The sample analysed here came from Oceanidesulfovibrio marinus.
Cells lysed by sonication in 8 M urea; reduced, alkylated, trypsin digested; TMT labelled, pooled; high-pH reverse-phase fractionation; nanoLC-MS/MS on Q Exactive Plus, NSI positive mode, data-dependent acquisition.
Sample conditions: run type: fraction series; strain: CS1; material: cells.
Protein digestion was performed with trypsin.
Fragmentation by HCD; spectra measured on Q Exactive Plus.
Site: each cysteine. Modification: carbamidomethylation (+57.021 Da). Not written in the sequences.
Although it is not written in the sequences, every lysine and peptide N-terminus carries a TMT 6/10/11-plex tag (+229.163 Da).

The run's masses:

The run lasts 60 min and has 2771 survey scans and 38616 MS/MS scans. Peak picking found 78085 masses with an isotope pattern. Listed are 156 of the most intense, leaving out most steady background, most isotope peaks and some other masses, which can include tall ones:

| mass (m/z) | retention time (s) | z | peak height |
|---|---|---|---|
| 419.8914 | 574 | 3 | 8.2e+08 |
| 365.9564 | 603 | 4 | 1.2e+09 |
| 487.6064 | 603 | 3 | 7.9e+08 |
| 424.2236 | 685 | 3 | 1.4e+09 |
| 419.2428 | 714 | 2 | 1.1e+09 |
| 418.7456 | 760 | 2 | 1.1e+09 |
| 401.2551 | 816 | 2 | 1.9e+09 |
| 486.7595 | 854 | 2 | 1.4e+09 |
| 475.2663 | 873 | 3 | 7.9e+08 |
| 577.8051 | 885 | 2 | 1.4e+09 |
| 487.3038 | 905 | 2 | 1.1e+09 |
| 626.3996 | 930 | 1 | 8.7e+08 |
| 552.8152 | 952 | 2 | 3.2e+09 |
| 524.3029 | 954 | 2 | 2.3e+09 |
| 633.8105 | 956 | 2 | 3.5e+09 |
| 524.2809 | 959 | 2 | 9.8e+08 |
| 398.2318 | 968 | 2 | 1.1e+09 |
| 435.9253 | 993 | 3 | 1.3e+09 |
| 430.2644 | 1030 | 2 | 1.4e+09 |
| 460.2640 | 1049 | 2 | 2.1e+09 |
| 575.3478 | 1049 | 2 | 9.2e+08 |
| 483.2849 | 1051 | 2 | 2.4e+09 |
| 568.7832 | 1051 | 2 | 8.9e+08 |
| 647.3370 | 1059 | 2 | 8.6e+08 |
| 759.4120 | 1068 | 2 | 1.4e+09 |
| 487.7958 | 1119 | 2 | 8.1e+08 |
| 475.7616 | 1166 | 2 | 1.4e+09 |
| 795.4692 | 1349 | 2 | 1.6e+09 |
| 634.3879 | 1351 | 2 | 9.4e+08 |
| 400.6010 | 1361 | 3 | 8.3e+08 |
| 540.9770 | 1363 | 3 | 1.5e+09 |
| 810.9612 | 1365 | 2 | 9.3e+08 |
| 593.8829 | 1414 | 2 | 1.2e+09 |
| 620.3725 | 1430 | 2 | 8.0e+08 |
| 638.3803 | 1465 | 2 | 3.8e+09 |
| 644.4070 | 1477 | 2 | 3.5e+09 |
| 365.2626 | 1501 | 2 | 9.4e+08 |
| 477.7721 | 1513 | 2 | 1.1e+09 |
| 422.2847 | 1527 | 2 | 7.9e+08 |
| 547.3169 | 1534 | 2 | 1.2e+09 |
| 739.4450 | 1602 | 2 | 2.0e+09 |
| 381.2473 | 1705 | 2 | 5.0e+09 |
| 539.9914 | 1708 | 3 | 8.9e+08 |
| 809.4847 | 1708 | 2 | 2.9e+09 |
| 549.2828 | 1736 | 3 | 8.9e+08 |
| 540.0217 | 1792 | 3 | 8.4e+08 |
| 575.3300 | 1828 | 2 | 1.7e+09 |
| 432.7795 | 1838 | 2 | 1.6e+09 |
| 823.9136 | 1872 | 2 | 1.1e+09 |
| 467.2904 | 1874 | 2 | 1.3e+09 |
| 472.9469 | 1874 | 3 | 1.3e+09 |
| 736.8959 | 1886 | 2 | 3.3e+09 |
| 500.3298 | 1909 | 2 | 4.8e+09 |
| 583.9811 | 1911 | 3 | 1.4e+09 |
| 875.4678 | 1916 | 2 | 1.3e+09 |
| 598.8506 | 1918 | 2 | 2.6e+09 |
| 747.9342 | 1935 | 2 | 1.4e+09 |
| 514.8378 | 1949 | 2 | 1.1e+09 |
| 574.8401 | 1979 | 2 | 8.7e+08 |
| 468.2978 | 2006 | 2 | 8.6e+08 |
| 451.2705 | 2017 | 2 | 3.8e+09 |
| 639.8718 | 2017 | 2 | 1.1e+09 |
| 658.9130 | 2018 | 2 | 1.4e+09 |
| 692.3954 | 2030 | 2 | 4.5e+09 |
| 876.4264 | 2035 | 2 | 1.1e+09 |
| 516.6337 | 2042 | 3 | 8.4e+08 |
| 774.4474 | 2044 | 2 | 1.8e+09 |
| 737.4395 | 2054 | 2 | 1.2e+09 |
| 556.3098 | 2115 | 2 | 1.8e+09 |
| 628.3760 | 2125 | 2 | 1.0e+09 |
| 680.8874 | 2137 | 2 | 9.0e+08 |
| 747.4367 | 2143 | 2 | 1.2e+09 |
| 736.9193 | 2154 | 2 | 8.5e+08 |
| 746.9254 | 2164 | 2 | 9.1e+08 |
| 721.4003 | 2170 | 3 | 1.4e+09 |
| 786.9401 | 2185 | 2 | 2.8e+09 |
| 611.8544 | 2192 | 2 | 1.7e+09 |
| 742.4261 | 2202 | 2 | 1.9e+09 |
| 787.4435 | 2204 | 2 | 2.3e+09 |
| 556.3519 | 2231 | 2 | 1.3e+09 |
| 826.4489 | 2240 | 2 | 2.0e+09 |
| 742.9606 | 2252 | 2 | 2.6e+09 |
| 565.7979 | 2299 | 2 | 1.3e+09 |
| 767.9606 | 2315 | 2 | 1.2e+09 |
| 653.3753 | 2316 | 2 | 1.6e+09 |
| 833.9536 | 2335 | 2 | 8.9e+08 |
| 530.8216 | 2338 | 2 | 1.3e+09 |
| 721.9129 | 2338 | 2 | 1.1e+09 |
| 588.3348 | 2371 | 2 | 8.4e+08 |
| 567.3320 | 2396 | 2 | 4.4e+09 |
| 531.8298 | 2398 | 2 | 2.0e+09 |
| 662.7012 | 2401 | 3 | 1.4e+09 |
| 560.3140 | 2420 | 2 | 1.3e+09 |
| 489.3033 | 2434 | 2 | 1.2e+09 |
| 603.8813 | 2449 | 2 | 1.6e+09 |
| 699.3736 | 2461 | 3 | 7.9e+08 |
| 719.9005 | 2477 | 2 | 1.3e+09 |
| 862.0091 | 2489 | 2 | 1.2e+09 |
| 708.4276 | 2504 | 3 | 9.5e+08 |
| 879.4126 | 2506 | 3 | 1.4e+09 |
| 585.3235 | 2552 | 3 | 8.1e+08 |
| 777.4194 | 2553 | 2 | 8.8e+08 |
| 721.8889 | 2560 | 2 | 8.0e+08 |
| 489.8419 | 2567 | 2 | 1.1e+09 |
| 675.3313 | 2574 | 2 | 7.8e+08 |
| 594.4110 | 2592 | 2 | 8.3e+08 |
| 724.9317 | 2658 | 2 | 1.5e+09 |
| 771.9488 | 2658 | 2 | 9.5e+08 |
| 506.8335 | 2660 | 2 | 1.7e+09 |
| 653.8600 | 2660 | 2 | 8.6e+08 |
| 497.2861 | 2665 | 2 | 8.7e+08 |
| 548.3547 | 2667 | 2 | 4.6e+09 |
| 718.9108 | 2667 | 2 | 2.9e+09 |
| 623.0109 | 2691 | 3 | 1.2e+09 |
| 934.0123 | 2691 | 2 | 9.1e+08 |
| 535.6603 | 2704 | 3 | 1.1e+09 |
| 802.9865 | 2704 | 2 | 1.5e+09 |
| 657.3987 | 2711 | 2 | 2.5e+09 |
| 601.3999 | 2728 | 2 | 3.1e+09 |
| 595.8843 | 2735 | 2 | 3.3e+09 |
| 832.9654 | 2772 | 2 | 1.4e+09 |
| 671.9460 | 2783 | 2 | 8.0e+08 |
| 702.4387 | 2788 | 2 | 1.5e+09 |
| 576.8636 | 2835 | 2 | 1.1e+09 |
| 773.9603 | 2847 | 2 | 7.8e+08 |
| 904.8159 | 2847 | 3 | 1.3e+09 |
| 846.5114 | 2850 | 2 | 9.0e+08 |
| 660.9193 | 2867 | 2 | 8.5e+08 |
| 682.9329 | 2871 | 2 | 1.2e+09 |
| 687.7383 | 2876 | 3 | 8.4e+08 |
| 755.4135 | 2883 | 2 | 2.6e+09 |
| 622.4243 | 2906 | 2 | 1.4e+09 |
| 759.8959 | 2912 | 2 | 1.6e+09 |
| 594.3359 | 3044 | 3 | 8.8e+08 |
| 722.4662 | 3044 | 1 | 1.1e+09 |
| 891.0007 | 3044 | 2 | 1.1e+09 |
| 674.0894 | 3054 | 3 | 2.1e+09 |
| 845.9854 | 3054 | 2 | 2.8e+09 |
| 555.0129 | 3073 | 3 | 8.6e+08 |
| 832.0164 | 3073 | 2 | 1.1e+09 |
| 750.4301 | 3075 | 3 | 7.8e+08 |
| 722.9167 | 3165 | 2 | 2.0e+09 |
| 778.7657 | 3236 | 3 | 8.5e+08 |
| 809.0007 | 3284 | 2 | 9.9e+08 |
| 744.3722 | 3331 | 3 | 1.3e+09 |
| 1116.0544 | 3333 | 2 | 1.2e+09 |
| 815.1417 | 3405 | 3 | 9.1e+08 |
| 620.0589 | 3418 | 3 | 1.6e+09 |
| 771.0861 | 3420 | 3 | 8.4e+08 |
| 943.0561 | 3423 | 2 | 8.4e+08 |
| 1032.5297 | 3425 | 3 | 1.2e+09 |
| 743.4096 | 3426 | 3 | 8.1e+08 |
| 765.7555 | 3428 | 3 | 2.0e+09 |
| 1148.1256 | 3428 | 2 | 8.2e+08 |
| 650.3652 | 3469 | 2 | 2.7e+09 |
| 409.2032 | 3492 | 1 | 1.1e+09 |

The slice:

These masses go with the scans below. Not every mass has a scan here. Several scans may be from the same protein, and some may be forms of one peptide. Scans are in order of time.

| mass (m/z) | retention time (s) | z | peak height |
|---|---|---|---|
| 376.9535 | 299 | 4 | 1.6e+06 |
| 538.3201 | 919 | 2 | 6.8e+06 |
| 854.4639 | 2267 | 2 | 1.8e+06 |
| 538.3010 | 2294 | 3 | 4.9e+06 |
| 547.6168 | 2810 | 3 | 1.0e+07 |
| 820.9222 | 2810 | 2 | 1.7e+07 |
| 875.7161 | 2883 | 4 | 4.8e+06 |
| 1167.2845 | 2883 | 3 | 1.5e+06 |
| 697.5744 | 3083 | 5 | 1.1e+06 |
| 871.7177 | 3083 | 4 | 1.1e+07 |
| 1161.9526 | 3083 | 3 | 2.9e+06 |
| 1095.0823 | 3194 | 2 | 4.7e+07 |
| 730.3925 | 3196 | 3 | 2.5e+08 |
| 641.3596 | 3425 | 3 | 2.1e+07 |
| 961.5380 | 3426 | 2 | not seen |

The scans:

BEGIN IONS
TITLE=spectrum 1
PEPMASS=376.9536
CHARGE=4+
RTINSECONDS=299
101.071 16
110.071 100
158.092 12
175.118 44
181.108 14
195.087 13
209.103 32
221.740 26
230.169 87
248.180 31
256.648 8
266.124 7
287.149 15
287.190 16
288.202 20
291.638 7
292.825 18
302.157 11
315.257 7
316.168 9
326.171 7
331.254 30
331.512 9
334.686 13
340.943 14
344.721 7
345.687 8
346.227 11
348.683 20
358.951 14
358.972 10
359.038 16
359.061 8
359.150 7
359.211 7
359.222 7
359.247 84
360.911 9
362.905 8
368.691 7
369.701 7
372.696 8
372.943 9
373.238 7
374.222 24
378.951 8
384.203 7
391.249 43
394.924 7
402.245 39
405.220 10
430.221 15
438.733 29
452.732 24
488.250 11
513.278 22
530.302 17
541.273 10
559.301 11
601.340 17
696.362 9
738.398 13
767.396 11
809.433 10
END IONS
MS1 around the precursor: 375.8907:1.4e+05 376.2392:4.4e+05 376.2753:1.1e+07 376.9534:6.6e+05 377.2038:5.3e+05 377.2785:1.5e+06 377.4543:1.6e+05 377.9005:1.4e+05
Potential peptides: {"GSQGHAHAQNLR": "secure"}
Annotated peaks:
m/z 101.071: Imm-Q
m/z 110.071: Imm-H
m/z 158.092: y1-NH3
m/z 175.118: y1
m/z 181.108: internal-HA-CO
m/z 195.087: internal-GH
m/z 209.103: internal-HA
m/z 230.169: intact tag
m/z 266.124: internal-GHA
m/z 287.190: b1
m/z 288.202: y2
m/z 302.157: b7+++
m/z 316.168: y8+++
m/z 346.227: a2
m/z 348.683: b5++
m/z 369.701: y6++
m/z 372.696: p-NH3++++
m/z 372.943: p-NH3++++ isotope
m/z 374.222: b2
m/z 384.203: b6++
m/z 402.245: y3
m/z 405.220: y7++
m/z 452.732: b7++
m/z 488.250: b8++
m/z 513.278: y4-NH3
m/z 530.302: y4
m/z 559.301: b4
m/z 601.340: y5
m/z 696.362: b5
m/z 738.398: y6
m/z 767.396: b6
m/z 809.433: y7

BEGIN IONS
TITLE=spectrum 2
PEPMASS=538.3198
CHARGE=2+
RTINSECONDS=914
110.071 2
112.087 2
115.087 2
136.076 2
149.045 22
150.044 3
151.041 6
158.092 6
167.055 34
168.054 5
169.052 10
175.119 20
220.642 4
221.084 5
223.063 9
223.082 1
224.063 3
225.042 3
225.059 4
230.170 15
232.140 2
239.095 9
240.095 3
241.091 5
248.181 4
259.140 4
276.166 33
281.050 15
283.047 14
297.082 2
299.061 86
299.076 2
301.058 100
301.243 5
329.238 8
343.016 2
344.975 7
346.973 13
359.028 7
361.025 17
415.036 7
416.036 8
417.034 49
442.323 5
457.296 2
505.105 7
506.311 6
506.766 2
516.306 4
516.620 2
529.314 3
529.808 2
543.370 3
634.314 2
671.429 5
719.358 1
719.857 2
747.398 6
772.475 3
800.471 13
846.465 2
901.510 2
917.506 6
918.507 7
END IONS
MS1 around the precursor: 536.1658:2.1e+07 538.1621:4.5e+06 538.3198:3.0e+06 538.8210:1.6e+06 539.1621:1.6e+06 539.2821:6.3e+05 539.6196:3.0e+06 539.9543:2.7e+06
Potential peptides: {"VITQETR": "secure"}
Annotated peaks:
m/z 112.087: Imm-R-NH3
m/z 158.092: y1-NH3
m/z 175.119: y1
m/z 230.170: intact tag
m/z 259.140: y2-NH3
m/z 276.166: y2
m/z 301.243: a1
m/z 329.238: b1
m/z 442.323: b2
m/z 529.314: p-H2O++
m/z 529.808: p-NH3++
m/z 543.370: b3
m/z 634.314: y5
m/z 671.429: b4
m/z 747.398: y6
m/z 772.475: a5
m/z 800.471: b5
m/z 901.510: b6

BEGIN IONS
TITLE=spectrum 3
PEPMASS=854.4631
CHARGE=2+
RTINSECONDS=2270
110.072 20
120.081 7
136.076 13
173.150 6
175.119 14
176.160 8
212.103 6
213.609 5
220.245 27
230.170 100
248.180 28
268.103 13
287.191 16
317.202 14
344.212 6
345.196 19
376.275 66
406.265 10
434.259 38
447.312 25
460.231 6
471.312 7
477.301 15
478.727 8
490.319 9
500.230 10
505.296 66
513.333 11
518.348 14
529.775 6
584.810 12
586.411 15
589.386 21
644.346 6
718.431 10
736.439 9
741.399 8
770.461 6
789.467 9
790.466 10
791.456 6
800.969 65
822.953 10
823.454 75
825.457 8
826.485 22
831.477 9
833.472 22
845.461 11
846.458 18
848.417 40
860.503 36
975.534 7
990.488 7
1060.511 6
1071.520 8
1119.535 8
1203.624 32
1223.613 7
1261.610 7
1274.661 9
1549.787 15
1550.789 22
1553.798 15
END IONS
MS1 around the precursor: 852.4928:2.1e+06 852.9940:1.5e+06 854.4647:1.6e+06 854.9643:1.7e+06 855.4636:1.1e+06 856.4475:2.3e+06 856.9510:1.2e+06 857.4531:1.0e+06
Potential peptides: {"GFAPMDAAEAAAK": "secure"}
Annotated peaks:
m/z 120.081: Imm-F
m/z 230.170: intact tag
m/z 287.191: b1
m/z 376.275: y1
m/z 406.265: a2
m/z 434.259: b2
m/z 447.312: y2
m/z 477.301: a3
m/z 505.296: b3
m/z 518.348: y3
m/z 589.386: y4
m/z 718.431: y5
m/z 789.467: y6
m/z 845.461: p-H2O++
m/z 848.417: b6
m/z 860.503: y7
m/z 975.534: y8
m/z 990.488: b8
m/z 1119.535: b9
m/z 1203.624: y10
m/z 1261.610: b11
m/z 1274.661: y11

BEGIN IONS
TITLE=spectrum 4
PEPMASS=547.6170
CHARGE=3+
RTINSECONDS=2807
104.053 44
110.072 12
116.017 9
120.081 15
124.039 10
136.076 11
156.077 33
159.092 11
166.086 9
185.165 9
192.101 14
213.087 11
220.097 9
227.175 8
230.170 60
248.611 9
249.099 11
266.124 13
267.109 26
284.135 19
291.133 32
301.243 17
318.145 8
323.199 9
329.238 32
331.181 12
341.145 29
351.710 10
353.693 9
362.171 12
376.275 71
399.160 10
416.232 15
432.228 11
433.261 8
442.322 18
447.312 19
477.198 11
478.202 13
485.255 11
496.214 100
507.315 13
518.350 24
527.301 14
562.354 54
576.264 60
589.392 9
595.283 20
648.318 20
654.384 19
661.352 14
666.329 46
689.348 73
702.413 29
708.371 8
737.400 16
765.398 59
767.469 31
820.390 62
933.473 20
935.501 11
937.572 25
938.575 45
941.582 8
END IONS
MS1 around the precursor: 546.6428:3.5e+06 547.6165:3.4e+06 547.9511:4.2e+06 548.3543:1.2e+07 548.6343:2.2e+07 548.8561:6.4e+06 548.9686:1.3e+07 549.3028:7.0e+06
Potential peptides: {"ADCIMILVPDQH": "secure"}
Annotated peaks:
m/z 104.053: Imm-M
m/z 110.072: Imm-H
m/z 156.077: y1
m/z 230.170: intact tag
m/z 248.611: y4++
m/z 266.124: y2-H2O
m/z 267.109: y2-NH3
m/z 284.135: y2
m/z 341.145: internal-PDQ
m/z 399.160: y3
m/z 416.232: b2
m/z 478.202: y4-H2O
m/z 496.214: y4
m/z 576.264: b3
m/z 595.283: y5
m/z 661.352: a4
m/z 689.348: b4
m/z 708.371: y6
m/z 820.390: b5
m/z 933.473: b6

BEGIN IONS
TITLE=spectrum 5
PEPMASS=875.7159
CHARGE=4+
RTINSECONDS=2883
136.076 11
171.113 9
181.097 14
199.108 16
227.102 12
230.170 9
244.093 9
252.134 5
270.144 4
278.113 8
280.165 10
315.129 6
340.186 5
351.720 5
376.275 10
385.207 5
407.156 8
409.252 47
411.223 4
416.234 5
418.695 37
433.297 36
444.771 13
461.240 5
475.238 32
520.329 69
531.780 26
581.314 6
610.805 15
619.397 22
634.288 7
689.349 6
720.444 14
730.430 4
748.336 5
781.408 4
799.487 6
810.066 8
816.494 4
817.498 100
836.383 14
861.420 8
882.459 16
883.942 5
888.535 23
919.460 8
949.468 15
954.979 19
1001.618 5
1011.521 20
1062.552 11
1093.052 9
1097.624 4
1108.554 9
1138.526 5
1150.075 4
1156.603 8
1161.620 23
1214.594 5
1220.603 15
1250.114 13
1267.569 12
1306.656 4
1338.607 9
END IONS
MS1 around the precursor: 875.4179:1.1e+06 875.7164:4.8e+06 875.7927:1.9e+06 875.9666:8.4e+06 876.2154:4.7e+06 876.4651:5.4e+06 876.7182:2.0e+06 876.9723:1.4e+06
Potential peptides: {"ADCIM[Oxidation]ILVPDQHQAAIYNEAIAPTVSGK": "secure"}
Annotated peaks:
m/z 136.076: Imm-Y
m/z 171.113: internal-PT-CO
m/z 181.097: internal-PT-H2O
m/z 199.108: internal-PT
m/z 230.170: intact tag
m/z 244.093: internal-DQ
m/z 252.134: internal-APT-H2O
m/z 270.144: internal-APT
m/z 278.113: internal-YN
m/z 315.129: internal-NEA
m/z 351.720: y5-H2O++
m/z 376.275: y1
m/z 385.207: internal-EAIA
m/z 407.156: internal-YNE
m/z 409.252: y6++
m/z 416.234: b2
m/z 433.297: y2
m/z 444.771: y7++
m/z 520.329: y3
m/z 619.397: y4
m/z 689.349: b4
m/z 720.444: y5
m/z 799.487: y6-H2O
m/z 817.498: y6
m/z 836.383: b5
m/z 883.942: b13++
m/z 888.535: y7
m/z 919.460: b14++
m/z 949.468: b6
m/z 954.979: b15++
m/z 1001.618: y8
m/z 1011.521: b16++
m/z 1062.552: b7
m/z 1093.052: b17++
m/z 1097.624: b8-CH4SO
m/z 1150.075: b18++
m/z 1161.620: b8
m/z 1214.594: b19++
m/z 1250.114: b20++
m/z 1306.656: b21++

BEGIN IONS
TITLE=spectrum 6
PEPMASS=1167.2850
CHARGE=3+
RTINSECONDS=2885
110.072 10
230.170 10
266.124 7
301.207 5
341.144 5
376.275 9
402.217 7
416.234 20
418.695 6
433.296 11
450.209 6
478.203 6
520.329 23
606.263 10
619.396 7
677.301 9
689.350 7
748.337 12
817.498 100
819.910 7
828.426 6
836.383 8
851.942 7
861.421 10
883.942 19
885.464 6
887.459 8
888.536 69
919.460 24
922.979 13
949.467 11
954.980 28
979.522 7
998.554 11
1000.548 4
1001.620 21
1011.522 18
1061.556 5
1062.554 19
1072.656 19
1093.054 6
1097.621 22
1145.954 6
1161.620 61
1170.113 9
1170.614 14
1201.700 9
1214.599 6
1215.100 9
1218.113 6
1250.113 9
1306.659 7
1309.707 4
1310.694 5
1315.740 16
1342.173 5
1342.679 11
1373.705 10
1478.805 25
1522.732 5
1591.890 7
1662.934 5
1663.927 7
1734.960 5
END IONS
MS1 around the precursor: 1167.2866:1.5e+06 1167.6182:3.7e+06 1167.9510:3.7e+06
Same neutral mass as scan 5, in a different charge state and at about the same time. The peaks in common include scan 5's b21++, y1, y2, y3, y4, y6, y7 and y8.
Potential peptides: {"ADCIM[Oxidation]ILVPDQHQAAIYNEAIAPTVSGK": "secure"}
Annotated peaks:
m/z 110.072: Imm-H
m/z 230.170: intact tag
m/z 266.124: internal-QH
m/z 301.207: b1
m/z 341.144: internal-PDQ
m/z 376.275: y1
m/z 416.234: b2
m/z 433.296: y2
m/z 478.203: internal-PDQH
m/z 520.329: y3
m/z 606.263: internal-PDQHQ
m/z 619.396: y4
m/z 677.301: internal-PDQHQA
m/z 689.350: b4
m/z 817.498: y6
m/z 819.910: b12++
m/z 836.383: b5
m/z 883.942: b13++
m/z 885.464: b6-CH4SO
m/z 888.536: y7
m/z 919.460: b14++
m/z 949.467: b6
m/z 954.980: b15++
m/z 998.554: b7-CH4SO
m/z 1001.620: y8
m/z 1011.522: b16++
m/z 1062.554: b7
m/z 1072.656: y9
m/z 1093.054: b17++
m/z 1097.621: b8-CH4SO
m/z 1145.954: p-CH4SO+++
m/z 1161.620: b8
m/z 1170.113: y20++
m/z 1170.614: y20++ isotope
m/z 1201.700: y10
m/z 1214.599: b19++
m/z 1215.100: b19++ isotope
m/z 1250.113: b20++
m/z 1306.659: b21++
m/z 1309.707: b10-CH4SO
m/z 1315.740: y11
m/z 1342.173: b22++
m/z 1342.679: b22++ isotope
m/z 1373.705: b10
m/z 1478.805: y12
m/z 1591.890: y13
m/z 1662.934: y14
m/z 1663.927: y14 isotope

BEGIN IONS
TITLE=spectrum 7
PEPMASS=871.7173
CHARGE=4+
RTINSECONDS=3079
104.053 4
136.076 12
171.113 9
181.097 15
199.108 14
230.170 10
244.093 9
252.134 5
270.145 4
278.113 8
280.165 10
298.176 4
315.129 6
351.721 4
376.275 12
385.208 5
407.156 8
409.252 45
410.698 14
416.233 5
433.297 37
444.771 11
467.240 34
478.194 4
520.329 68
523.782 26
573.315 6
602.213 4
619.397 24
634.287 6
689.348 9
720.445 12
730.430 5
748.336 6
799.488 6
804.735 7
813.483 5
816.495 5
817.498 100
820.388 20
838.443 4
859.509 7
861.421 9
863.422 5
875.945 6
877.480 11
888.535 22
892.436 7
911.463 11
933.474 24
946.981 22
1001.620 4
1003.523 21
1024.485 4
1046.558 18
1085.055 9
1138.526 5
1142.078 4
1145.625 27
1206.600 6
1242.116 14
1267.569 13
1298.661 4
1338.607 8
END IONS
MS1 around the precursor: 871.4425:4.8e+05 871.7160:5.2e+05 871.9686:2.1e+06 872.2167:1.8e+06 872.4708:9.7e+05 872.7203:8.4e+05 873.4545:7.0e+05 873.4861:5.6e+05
Against scan 6, the neutral mass is about 15.99 Da lighter. The peaks in common include scan 6's b4, y1, y2, y3, y4, y6, y7 and y8. Moved by the same mass, divided by the ion's charge: that scan's b5 to 820.388, b6 to 933.474, b7 to 1046.558, b8 to 1145.625, b13++ to 875.945.
Potential peptides: {"ADCIMILVPDQHQAAIYNEAIAPTVSGK": "secure"}
Annotated peaks:
m/z 104.053: Imm-M
m/z 136.076: Imm-Y
m/z 171.113: internal-PT-CO
m/z 181.097: internal-PT-H2O
m/z 199.108: internal-PT
m/z 230.170: intact tag
m/z 244.093: internal-DQ
m/z 252.134: internal-APT-H2O
m/z 270.145: internal-APT
m/z 278.113: internal-YN
m/z 280.165: internal-PTV-H2O
m/z 298.176: internal-PTV
m/z 315.129: internal-NEA
m/z 351.721: y5-H2O++
m/z 376.275: y1
m/z 385.208: internal-EAIA
m/z 407.156: internal-YNE
m/z 409.252: y6++
m/z 416.233: b2
m/z 433.297: y2
m/z 444.771: y7++
m/z 478.194: internal-YNEA
m/z 520.329: y3
m/z 619.397: y4
m/z 689.348: b4
m/z 720.445: y5
m/z 799.488: y6-H2O
m/z 817.498: y6
m/z 820.388: b5
m/z 875.945: b13++
m/z 888.535: y7
m/z 911.463: b14++
m/z 933.474: b6
m/z 946.981: b15++
m/z 1001.620: y8
m/z 1003.523: b16++
m/z 1046.558: b7
m/z 1085.055: b17++
m/z 1142.078: b18++
m/z 1145.625: b8
m/z 1206.600: b19++
m/z 1242.116: b20++
m/z 1298.661: b21++

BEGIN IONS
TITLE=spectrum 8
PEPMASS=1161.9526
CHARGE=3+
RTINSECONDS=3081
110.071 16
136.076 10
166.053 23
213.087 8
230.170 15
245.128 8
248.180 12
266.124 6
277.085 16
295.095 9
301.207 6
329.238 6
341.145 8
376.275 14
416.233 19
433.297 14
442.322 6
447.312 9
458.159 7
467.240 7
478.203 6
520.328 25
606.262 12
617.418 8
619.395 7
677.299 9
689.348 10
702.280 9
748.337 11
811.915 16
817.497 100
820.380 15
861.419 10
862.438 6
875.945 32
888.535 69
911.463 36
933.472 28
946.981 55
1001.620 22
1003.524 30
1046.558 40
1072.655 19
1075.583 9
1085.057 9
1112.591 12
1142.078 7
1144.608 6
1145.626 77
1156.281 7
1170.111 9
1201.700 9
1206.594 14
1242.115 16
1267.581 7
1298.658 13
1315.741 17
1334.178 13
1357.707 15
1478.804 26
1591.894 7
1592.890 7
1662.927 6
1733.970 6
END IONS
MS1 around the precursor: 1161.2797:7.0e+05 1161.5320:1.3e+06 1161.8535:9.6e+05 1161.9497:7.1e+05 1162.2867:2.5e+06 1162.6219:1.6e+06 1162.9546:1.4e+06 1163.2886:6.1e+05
Same neutral mass as scan 7, at another charge and at about the same time. Shared peaks include scan 7's b21++, y1, y2, y3, y4, y6, y7 and y8.
Potential peptides: {"ADCIMILVPDQHQAAIYNEAIAPTVSGK": "secure"}
Annotated peaks:
m/z 110.071: Imm-H
m/z 136.076: Imm-Y
m/z 213.087: internal-PD
m/z 230.170: intact tag
m/z 266.124: internal-QH
m/z 301.207: b1
m/z 341.145: internal-PDQ
m/z 376.275: y1
m/z 416.233: b2
m/z 433.297: y2
m/z 478.203: internal-PDQH
m/z 520.328: y3
m/z 606.262: internal-PDQHQ
m/z 619.395: y4
m/z 677.299: internal-PDQHQA
m/z 689.348: b4
m/z 811.915: b12++
m/z 817.497: y6
m/z 875.945: b13++
m/z 888.535: y7
m/z 911.463: b14++
m/z 933.472: b6
m/z 946.981: b15++
m/z 1001.620: y8
m/z 1003.524: b16++
m/z 1046.558: b7
m/z 1072.655: y9
m/z 1085.057: b17++
m/z 1112.591: y19-H2O++
m/z 1142.078: b18++
m/z 1145.626: b8
m/z 1156.281: p-NH3+++
m/z 1170.111: y20++
m/z 1201.700: y10
m/z 1206.594: b19++
m/z 1242.115: b20++
m/z 1298.658: b21++
m/z 1315.741: y11
m/z 1334.178: b22++
m/z 1357.707: b10
m/z 1478.804: y12
m/z 1591.894: y13
m/z 1592.890: y13 isotope
m/z 1662.927: y14
m/z 1733.970: y15

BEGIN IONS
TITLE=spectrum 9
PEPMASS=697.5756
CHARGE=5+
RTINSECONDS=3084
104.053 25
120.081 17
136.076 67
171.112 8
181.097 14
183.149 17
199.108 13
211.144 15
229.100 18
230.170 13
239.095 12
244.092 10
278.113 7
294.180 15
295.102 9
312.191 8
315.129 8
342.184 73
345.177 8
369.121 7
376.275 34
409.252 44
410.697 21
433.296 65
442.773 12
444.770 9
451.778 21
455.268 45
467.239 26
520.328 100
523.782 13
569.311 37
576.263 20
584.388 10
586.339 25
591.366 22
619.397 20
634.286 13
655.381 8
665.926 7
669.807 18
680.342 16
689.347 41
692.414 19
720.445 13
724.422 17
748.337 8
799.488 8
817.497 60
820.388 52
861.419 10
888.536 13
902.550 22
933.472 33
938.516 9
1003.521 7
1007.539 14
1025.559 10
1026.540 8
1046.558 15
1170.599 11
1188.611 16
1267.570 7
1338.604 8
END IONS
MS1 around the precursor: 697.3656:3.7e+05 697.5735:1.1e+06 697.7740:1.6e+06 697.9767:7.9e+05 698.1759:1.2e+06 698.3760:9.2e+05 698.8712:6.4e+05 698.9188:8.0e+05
Same neutral mass as scan 7, at another charge and at about the same time. Shared peaks include scan 7's y2, y3, y4, y5, y6, y6++, y7 and y7++.
Potential peptides: {"ADCIMILVPDQHQAAIYNEAIAPTVSGK": "probable"}
Annotated peaks:
m/z 104.053: Imm-M
m/z 136.076: Imm-Y
m/z 171.112: internal-PT-CO
m/z 181.097: internal-PT-H2O
m/z 199.108: internal-PT
m/z 230.170: intact tag
m/z 244.092: internal-DQ
m/z 278.113: internal-YN
m/z 315.129: internal-NEA
m/z 345.177: internal-TVSG
m/z 376.275: y1
m/z 409.252: y6++
m/z 433.296: y2
m/z 444.770: y7++
m/z 520.328: y3
m/z 576.263: b3
m/z 619.397: y4
m/z 689.347: b4
m/z 720.445: y5
m/z 799.488: y6-H2O
m/z 817.497: y6
m/z 820.388: b5
m/z 888.536: y7
m/z 933.472: b6
m/z 1003.521: b16++
m/z 1046.558: b7
Probable co-eluting peptide: YIAFVDSYPLTASGK, charge 3, m/z 697.39; its peaks: y4 591.366, y5 692.414, b4 724.422, y7 902.550, b6 938.516, b8 1188.611

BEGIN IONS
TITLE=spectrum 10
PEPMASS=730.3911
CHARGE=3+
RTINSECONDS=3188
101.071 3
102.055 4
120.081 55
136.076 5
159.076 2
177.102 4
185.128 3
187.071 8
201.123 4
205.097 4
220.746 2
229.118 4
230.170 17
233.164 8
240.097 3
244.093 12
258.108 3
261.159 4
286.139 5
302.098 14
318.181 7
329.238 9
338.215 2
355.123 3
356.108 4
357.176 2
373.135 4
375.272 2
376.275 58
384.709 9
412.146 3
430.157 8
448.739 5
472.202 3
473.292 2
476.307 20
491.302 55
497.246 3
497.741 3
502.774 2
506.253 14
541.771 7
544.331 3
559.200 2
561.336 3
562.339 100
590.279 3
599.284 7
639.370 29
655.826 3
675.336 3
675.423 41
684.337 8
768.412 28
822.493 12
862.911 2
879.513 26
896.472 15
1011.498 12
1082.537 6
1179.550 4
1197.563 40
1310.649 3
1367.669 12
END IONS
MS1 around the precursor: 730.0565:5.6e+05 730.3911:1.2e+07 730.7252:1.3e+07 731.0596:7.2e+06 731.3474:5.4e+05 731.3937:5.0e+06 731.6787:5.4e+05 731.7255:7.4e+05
Potential peptides: {"VFYEQDADLGFLADK": "secure"}
Annotated peaks:
m/z 101.071: Imm-Q
m/z 102.055: Imm-E
m/z 120.081: Imm-F
m/z 136.076: Imm-Y
m/z 159.076: internal-DA-CO
m/z 177.102: internal-GF-CO
m/z 185.128: internal-LA
m/z 187.071: internal-DA
m/z 201.123: internal-DL-CO
m/z 205.097: internal-GF
m/z 229.118: internal-DL
m/z 230.170: intact tag
m/z 233.164: internal-FL-CO
m/z 240.097: internal-EQ-H2O
m/z 244.093: internal-QD
m/z 258.108: internal-EQ
m/z 261.159: internal-FL
m/z 286.139: internal-DLG
m/z 302.098: internal-DAD
m/z 318.181: internal-LGF
m/z 329.238: b1
m/z 338.215: y4++
m/z 355.123: internal-EQD-H2O
m/z 357.176: internal-ADLG
m/z 373.135: internal-EQD
m/z 376.275: y1
m/z 430.157: internal-QDAD
m/z 473.292: y2-H2O
m/z 476.307: b2
m/z 491.302: y2
m/z 544.331: y3-H2O
m/z 562.339: y3
m/z 639.370: b3
m/z 675.423: y4
m/z 768.412: b4
m/z 822.493: y5
m/z 879.513: y6
m/z 896.472: b5
m/z 1011.498: b6
m/z 1082.537: b7
m/z 1179.550: b8-H2O
m/z 1197.563: b8
m/z 1310.649: b9
m/z 1367.669: b10

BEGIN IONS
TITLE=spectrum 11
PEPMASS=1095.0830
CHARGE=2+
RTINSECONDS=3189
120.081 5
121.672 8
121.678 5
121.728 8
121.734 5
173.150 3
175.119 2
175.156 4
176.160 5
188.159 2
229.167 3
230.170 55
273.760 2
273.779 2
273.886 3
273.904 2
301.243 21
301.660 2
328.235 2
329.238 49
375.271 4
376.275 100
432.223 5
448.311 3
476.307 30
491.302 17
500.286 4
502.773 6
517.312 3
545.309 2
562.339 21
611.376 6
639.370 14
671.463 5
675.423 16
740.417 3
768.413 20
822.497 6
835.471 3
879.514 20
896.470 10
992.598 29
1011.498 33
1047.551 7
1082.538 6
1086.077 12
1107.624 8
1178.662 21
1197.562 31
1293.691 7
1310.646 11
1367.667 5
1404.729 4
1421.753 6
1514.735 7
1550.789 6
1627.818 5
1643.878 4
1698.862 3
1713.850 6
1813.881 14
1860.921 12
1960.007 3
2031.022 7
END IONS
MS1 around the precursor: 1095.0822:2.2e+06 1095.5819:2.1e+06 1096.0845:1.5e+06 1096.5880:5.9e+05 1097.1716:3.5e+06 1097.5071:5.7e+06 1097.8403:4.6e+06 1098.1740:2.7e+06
The same neutral mass as scan 10, at another charge and at about the same time. Recurring here: scan 10's b9, b10, y1, y2, y3, y4, y5 and y6.
Potential peptides: {"VFYEQDADLGFLADK": "secure"}
Annotated peaks:
m/z 120.081: Imm-F
m/z 230.170: intact tag
m/z 301.243: a1
m/z 329.238: b1
m/z 376.275: y1
m/z 448.311: a2
m/z 476.307: b2
m/z 491.302: y2
m/z 545.309: y3-NH3
m/z 562.339: y3
m/z 611.376: a3
m/z 639.370: b3
m/z 675.423: y4
m/z 740.417: a4
m/z 768.413: b4
m/z 822.497: y5
m/z 879.514: y6
m/z 896.470: b5
m/z 992.598: y7
m/z 1011.498: b6
m/z 1082.538: b7
m/z 1086.077: p-H2O++
m/z 1107.624: y8
m/z 1178.662: y9
m/z 1197.562: b8
m/z 1293.691: y10
m/z 1310.646: b9
m/z 1367.667: b10
m/z 1404.729: y11-NH3
m/z 1421.753: y11
m/z 1514.735: b11
m/z 1550.789: y12
m/z 1627.818: b12
m/z 1698.862: b13
m/z 1713.850: y13
m/z 1813.881: b14
m/z 1860.921: y14

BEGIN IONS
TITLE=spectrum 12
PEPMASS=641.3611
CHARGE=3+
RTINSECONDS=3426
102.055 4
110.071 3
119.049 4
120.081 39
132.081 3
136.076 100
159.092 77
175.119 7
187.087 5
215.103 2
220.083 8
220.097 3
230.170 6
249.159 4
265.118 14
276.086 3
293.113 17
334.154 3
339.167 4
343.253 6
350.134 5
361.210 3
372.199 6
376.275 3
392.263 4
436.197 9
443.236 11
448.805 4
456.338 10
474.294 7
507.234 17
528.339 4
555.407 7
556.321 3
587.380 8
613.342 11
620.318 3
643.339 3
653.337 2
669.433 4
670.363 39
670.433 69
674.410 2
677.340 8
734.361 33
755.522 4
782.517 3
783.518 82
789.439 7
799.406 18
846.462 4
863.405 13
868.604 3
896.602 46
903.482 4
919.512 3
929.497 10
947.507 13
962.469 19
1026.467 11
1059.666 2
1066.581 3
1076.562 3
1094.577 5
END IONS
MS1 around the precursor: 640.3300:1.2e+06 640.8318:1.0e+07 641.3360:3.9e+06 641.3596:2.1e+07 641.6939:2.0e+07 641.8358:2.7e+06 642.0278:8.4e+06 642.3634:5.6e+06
Potential peptides: {"LIVDLIYEGGLANM[Oxidation]R": "secure"}
Annotated peaks:
m/z 102.055: Imm-E
m/z 136.076: Imm-Y
m/z 175.119: y1
m/z 215.103: internal-VD
m/z 230.170: intact tag
m/z 265.118: internal-YE-CO
m/z 293.113: internal-YE
m/z 343.253: b1
m/z 350.134: internal-YEG
m/z 372.199: y3-CH4SO
m/z 436.197: y3
m/z 443.236: y4-CH4SO
m/z 456.338: b2
m/z 507.234: y4
m/z 555.407: b3
m/z 556.321: y5-CH4SO
m/z 613.342: y6-CH4SO
m/z 620.318: y5
m/z 670.363: y7-CH4SO
m/z 670.433: b4
m/z 677.340: y6
m/z 734.361: y7
m/z 755.522: a5
m/z 783.518: b5
m/z 799.406: y8-CH4SO
m/z 863.405: y8
m/z 868.604: a6
m/z 896.602: b6
m/z 962.469: y9-CH4SO
m/z 1026.467: y9
m/z 1059.666: b7

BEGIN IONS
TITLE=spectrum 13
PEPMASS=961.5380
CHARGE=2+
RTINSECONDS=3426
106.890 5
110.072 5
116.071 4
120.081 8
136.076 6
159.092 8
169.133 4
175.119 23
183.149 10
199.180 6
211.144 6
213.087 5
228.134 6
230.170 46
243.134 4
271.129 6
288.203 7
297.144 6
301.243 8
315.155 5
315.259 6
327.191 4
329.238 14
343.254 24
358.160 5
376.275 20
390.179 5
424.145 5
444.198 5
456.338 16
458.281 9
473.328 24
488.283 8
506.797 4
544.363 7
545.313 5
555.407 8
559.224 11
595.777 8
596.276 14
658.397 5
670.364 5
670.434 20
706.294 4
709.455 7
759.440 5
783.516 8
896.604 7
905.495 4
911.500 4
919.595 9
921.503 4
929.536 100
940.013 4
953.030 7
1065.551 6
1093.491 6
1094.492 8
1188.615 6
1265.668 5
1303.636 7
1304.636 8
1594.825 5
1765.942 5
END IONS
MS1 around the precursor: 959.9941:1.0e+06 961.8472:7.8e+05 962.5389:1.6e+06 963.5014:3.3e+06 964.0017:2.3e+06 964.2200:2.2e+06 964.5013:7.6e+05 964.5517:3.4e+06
The same neutral mass as scan 12, in a different charge state and at about the same time. Recurring here: that scan's b1, b2, b3, b4, b5, b6 and y1.
Potential peptides: {"LIVDLIYEGGLANM[Oxidation]R": "secure"}
Annotated peaks:
m/z 136.076: Imm-Y
m/z 175.119: y1
m/z 230.170: intact tag
m/z 315.259: a1
m/z 343.254: b1
m/z 456.338: b2
m/z 555.407: b3
m/z 670.364: y7-CH4SO
m/z 670.434: b4
m/z 783.516: b5
m/z 896.604: b6
m/z 929.536: p-CH4SO++
m/z 953.030: p-NH3++

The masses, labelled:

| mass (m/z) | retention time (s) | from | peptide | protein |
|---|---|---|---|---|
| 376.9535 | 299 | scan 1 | GSQGHAHAQNLR | ilvC |
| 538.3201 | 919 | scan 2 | VITQETR | ilvC |
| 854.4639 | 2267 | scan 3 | GFAPMDAAEAAAK | ilvC |
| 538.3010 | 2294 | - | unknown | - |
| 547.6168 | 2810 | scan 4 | ADCIMILVPDQH | ilvC |
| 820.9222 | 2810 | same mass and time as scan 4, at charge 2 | ADCIMILVPDQH | ilvC |
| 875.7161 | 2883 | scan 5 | ADCIM[Oxidation]ILVPDQHQAAIYNEAIAPTVSGK | ilvC |
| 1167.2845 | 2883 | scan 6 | ADCIM[Oxidation]ILVPDQHQAAIYNEAIAPTVSGK | ilvC |
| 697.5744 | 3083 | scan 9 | ADCIMILVPDQHQAAIYNEAIAPTVSGK | ilvC |
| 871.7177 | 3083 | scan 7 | ADCIMILVPDQHQAAIYNEAIAPTVSGK | ilvC |
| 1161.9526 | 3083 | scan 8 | ADCIMILVPDQHQAAIYNEAIAPTVSGK | ilvC |
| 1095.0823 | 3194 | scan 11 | VFYEQDADLGFLADK | ilvC |
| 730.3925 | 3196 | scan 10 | VFYEQDADLGFLADK | ilvC |
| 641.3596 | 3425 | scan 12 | LIVDLIYEGGLANM[Oxidation]R | ilvC |
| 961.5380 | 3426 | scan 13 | LIVDLIYEGGLANM[Oxidation]R | ilvC |

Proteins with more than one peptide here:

- Scans 1, 2, 3, 4, 5, 6, 7, 8, 9, 10, 11, 12 and 13: 7 peptides of Ketol-acid reductoisomerase (NADP(+)) (ilvC, A0A6P1ZGI2). These scans cover residues 3-17, 25-36, 60-100, 232-246 and 264-270 of its 328 residues.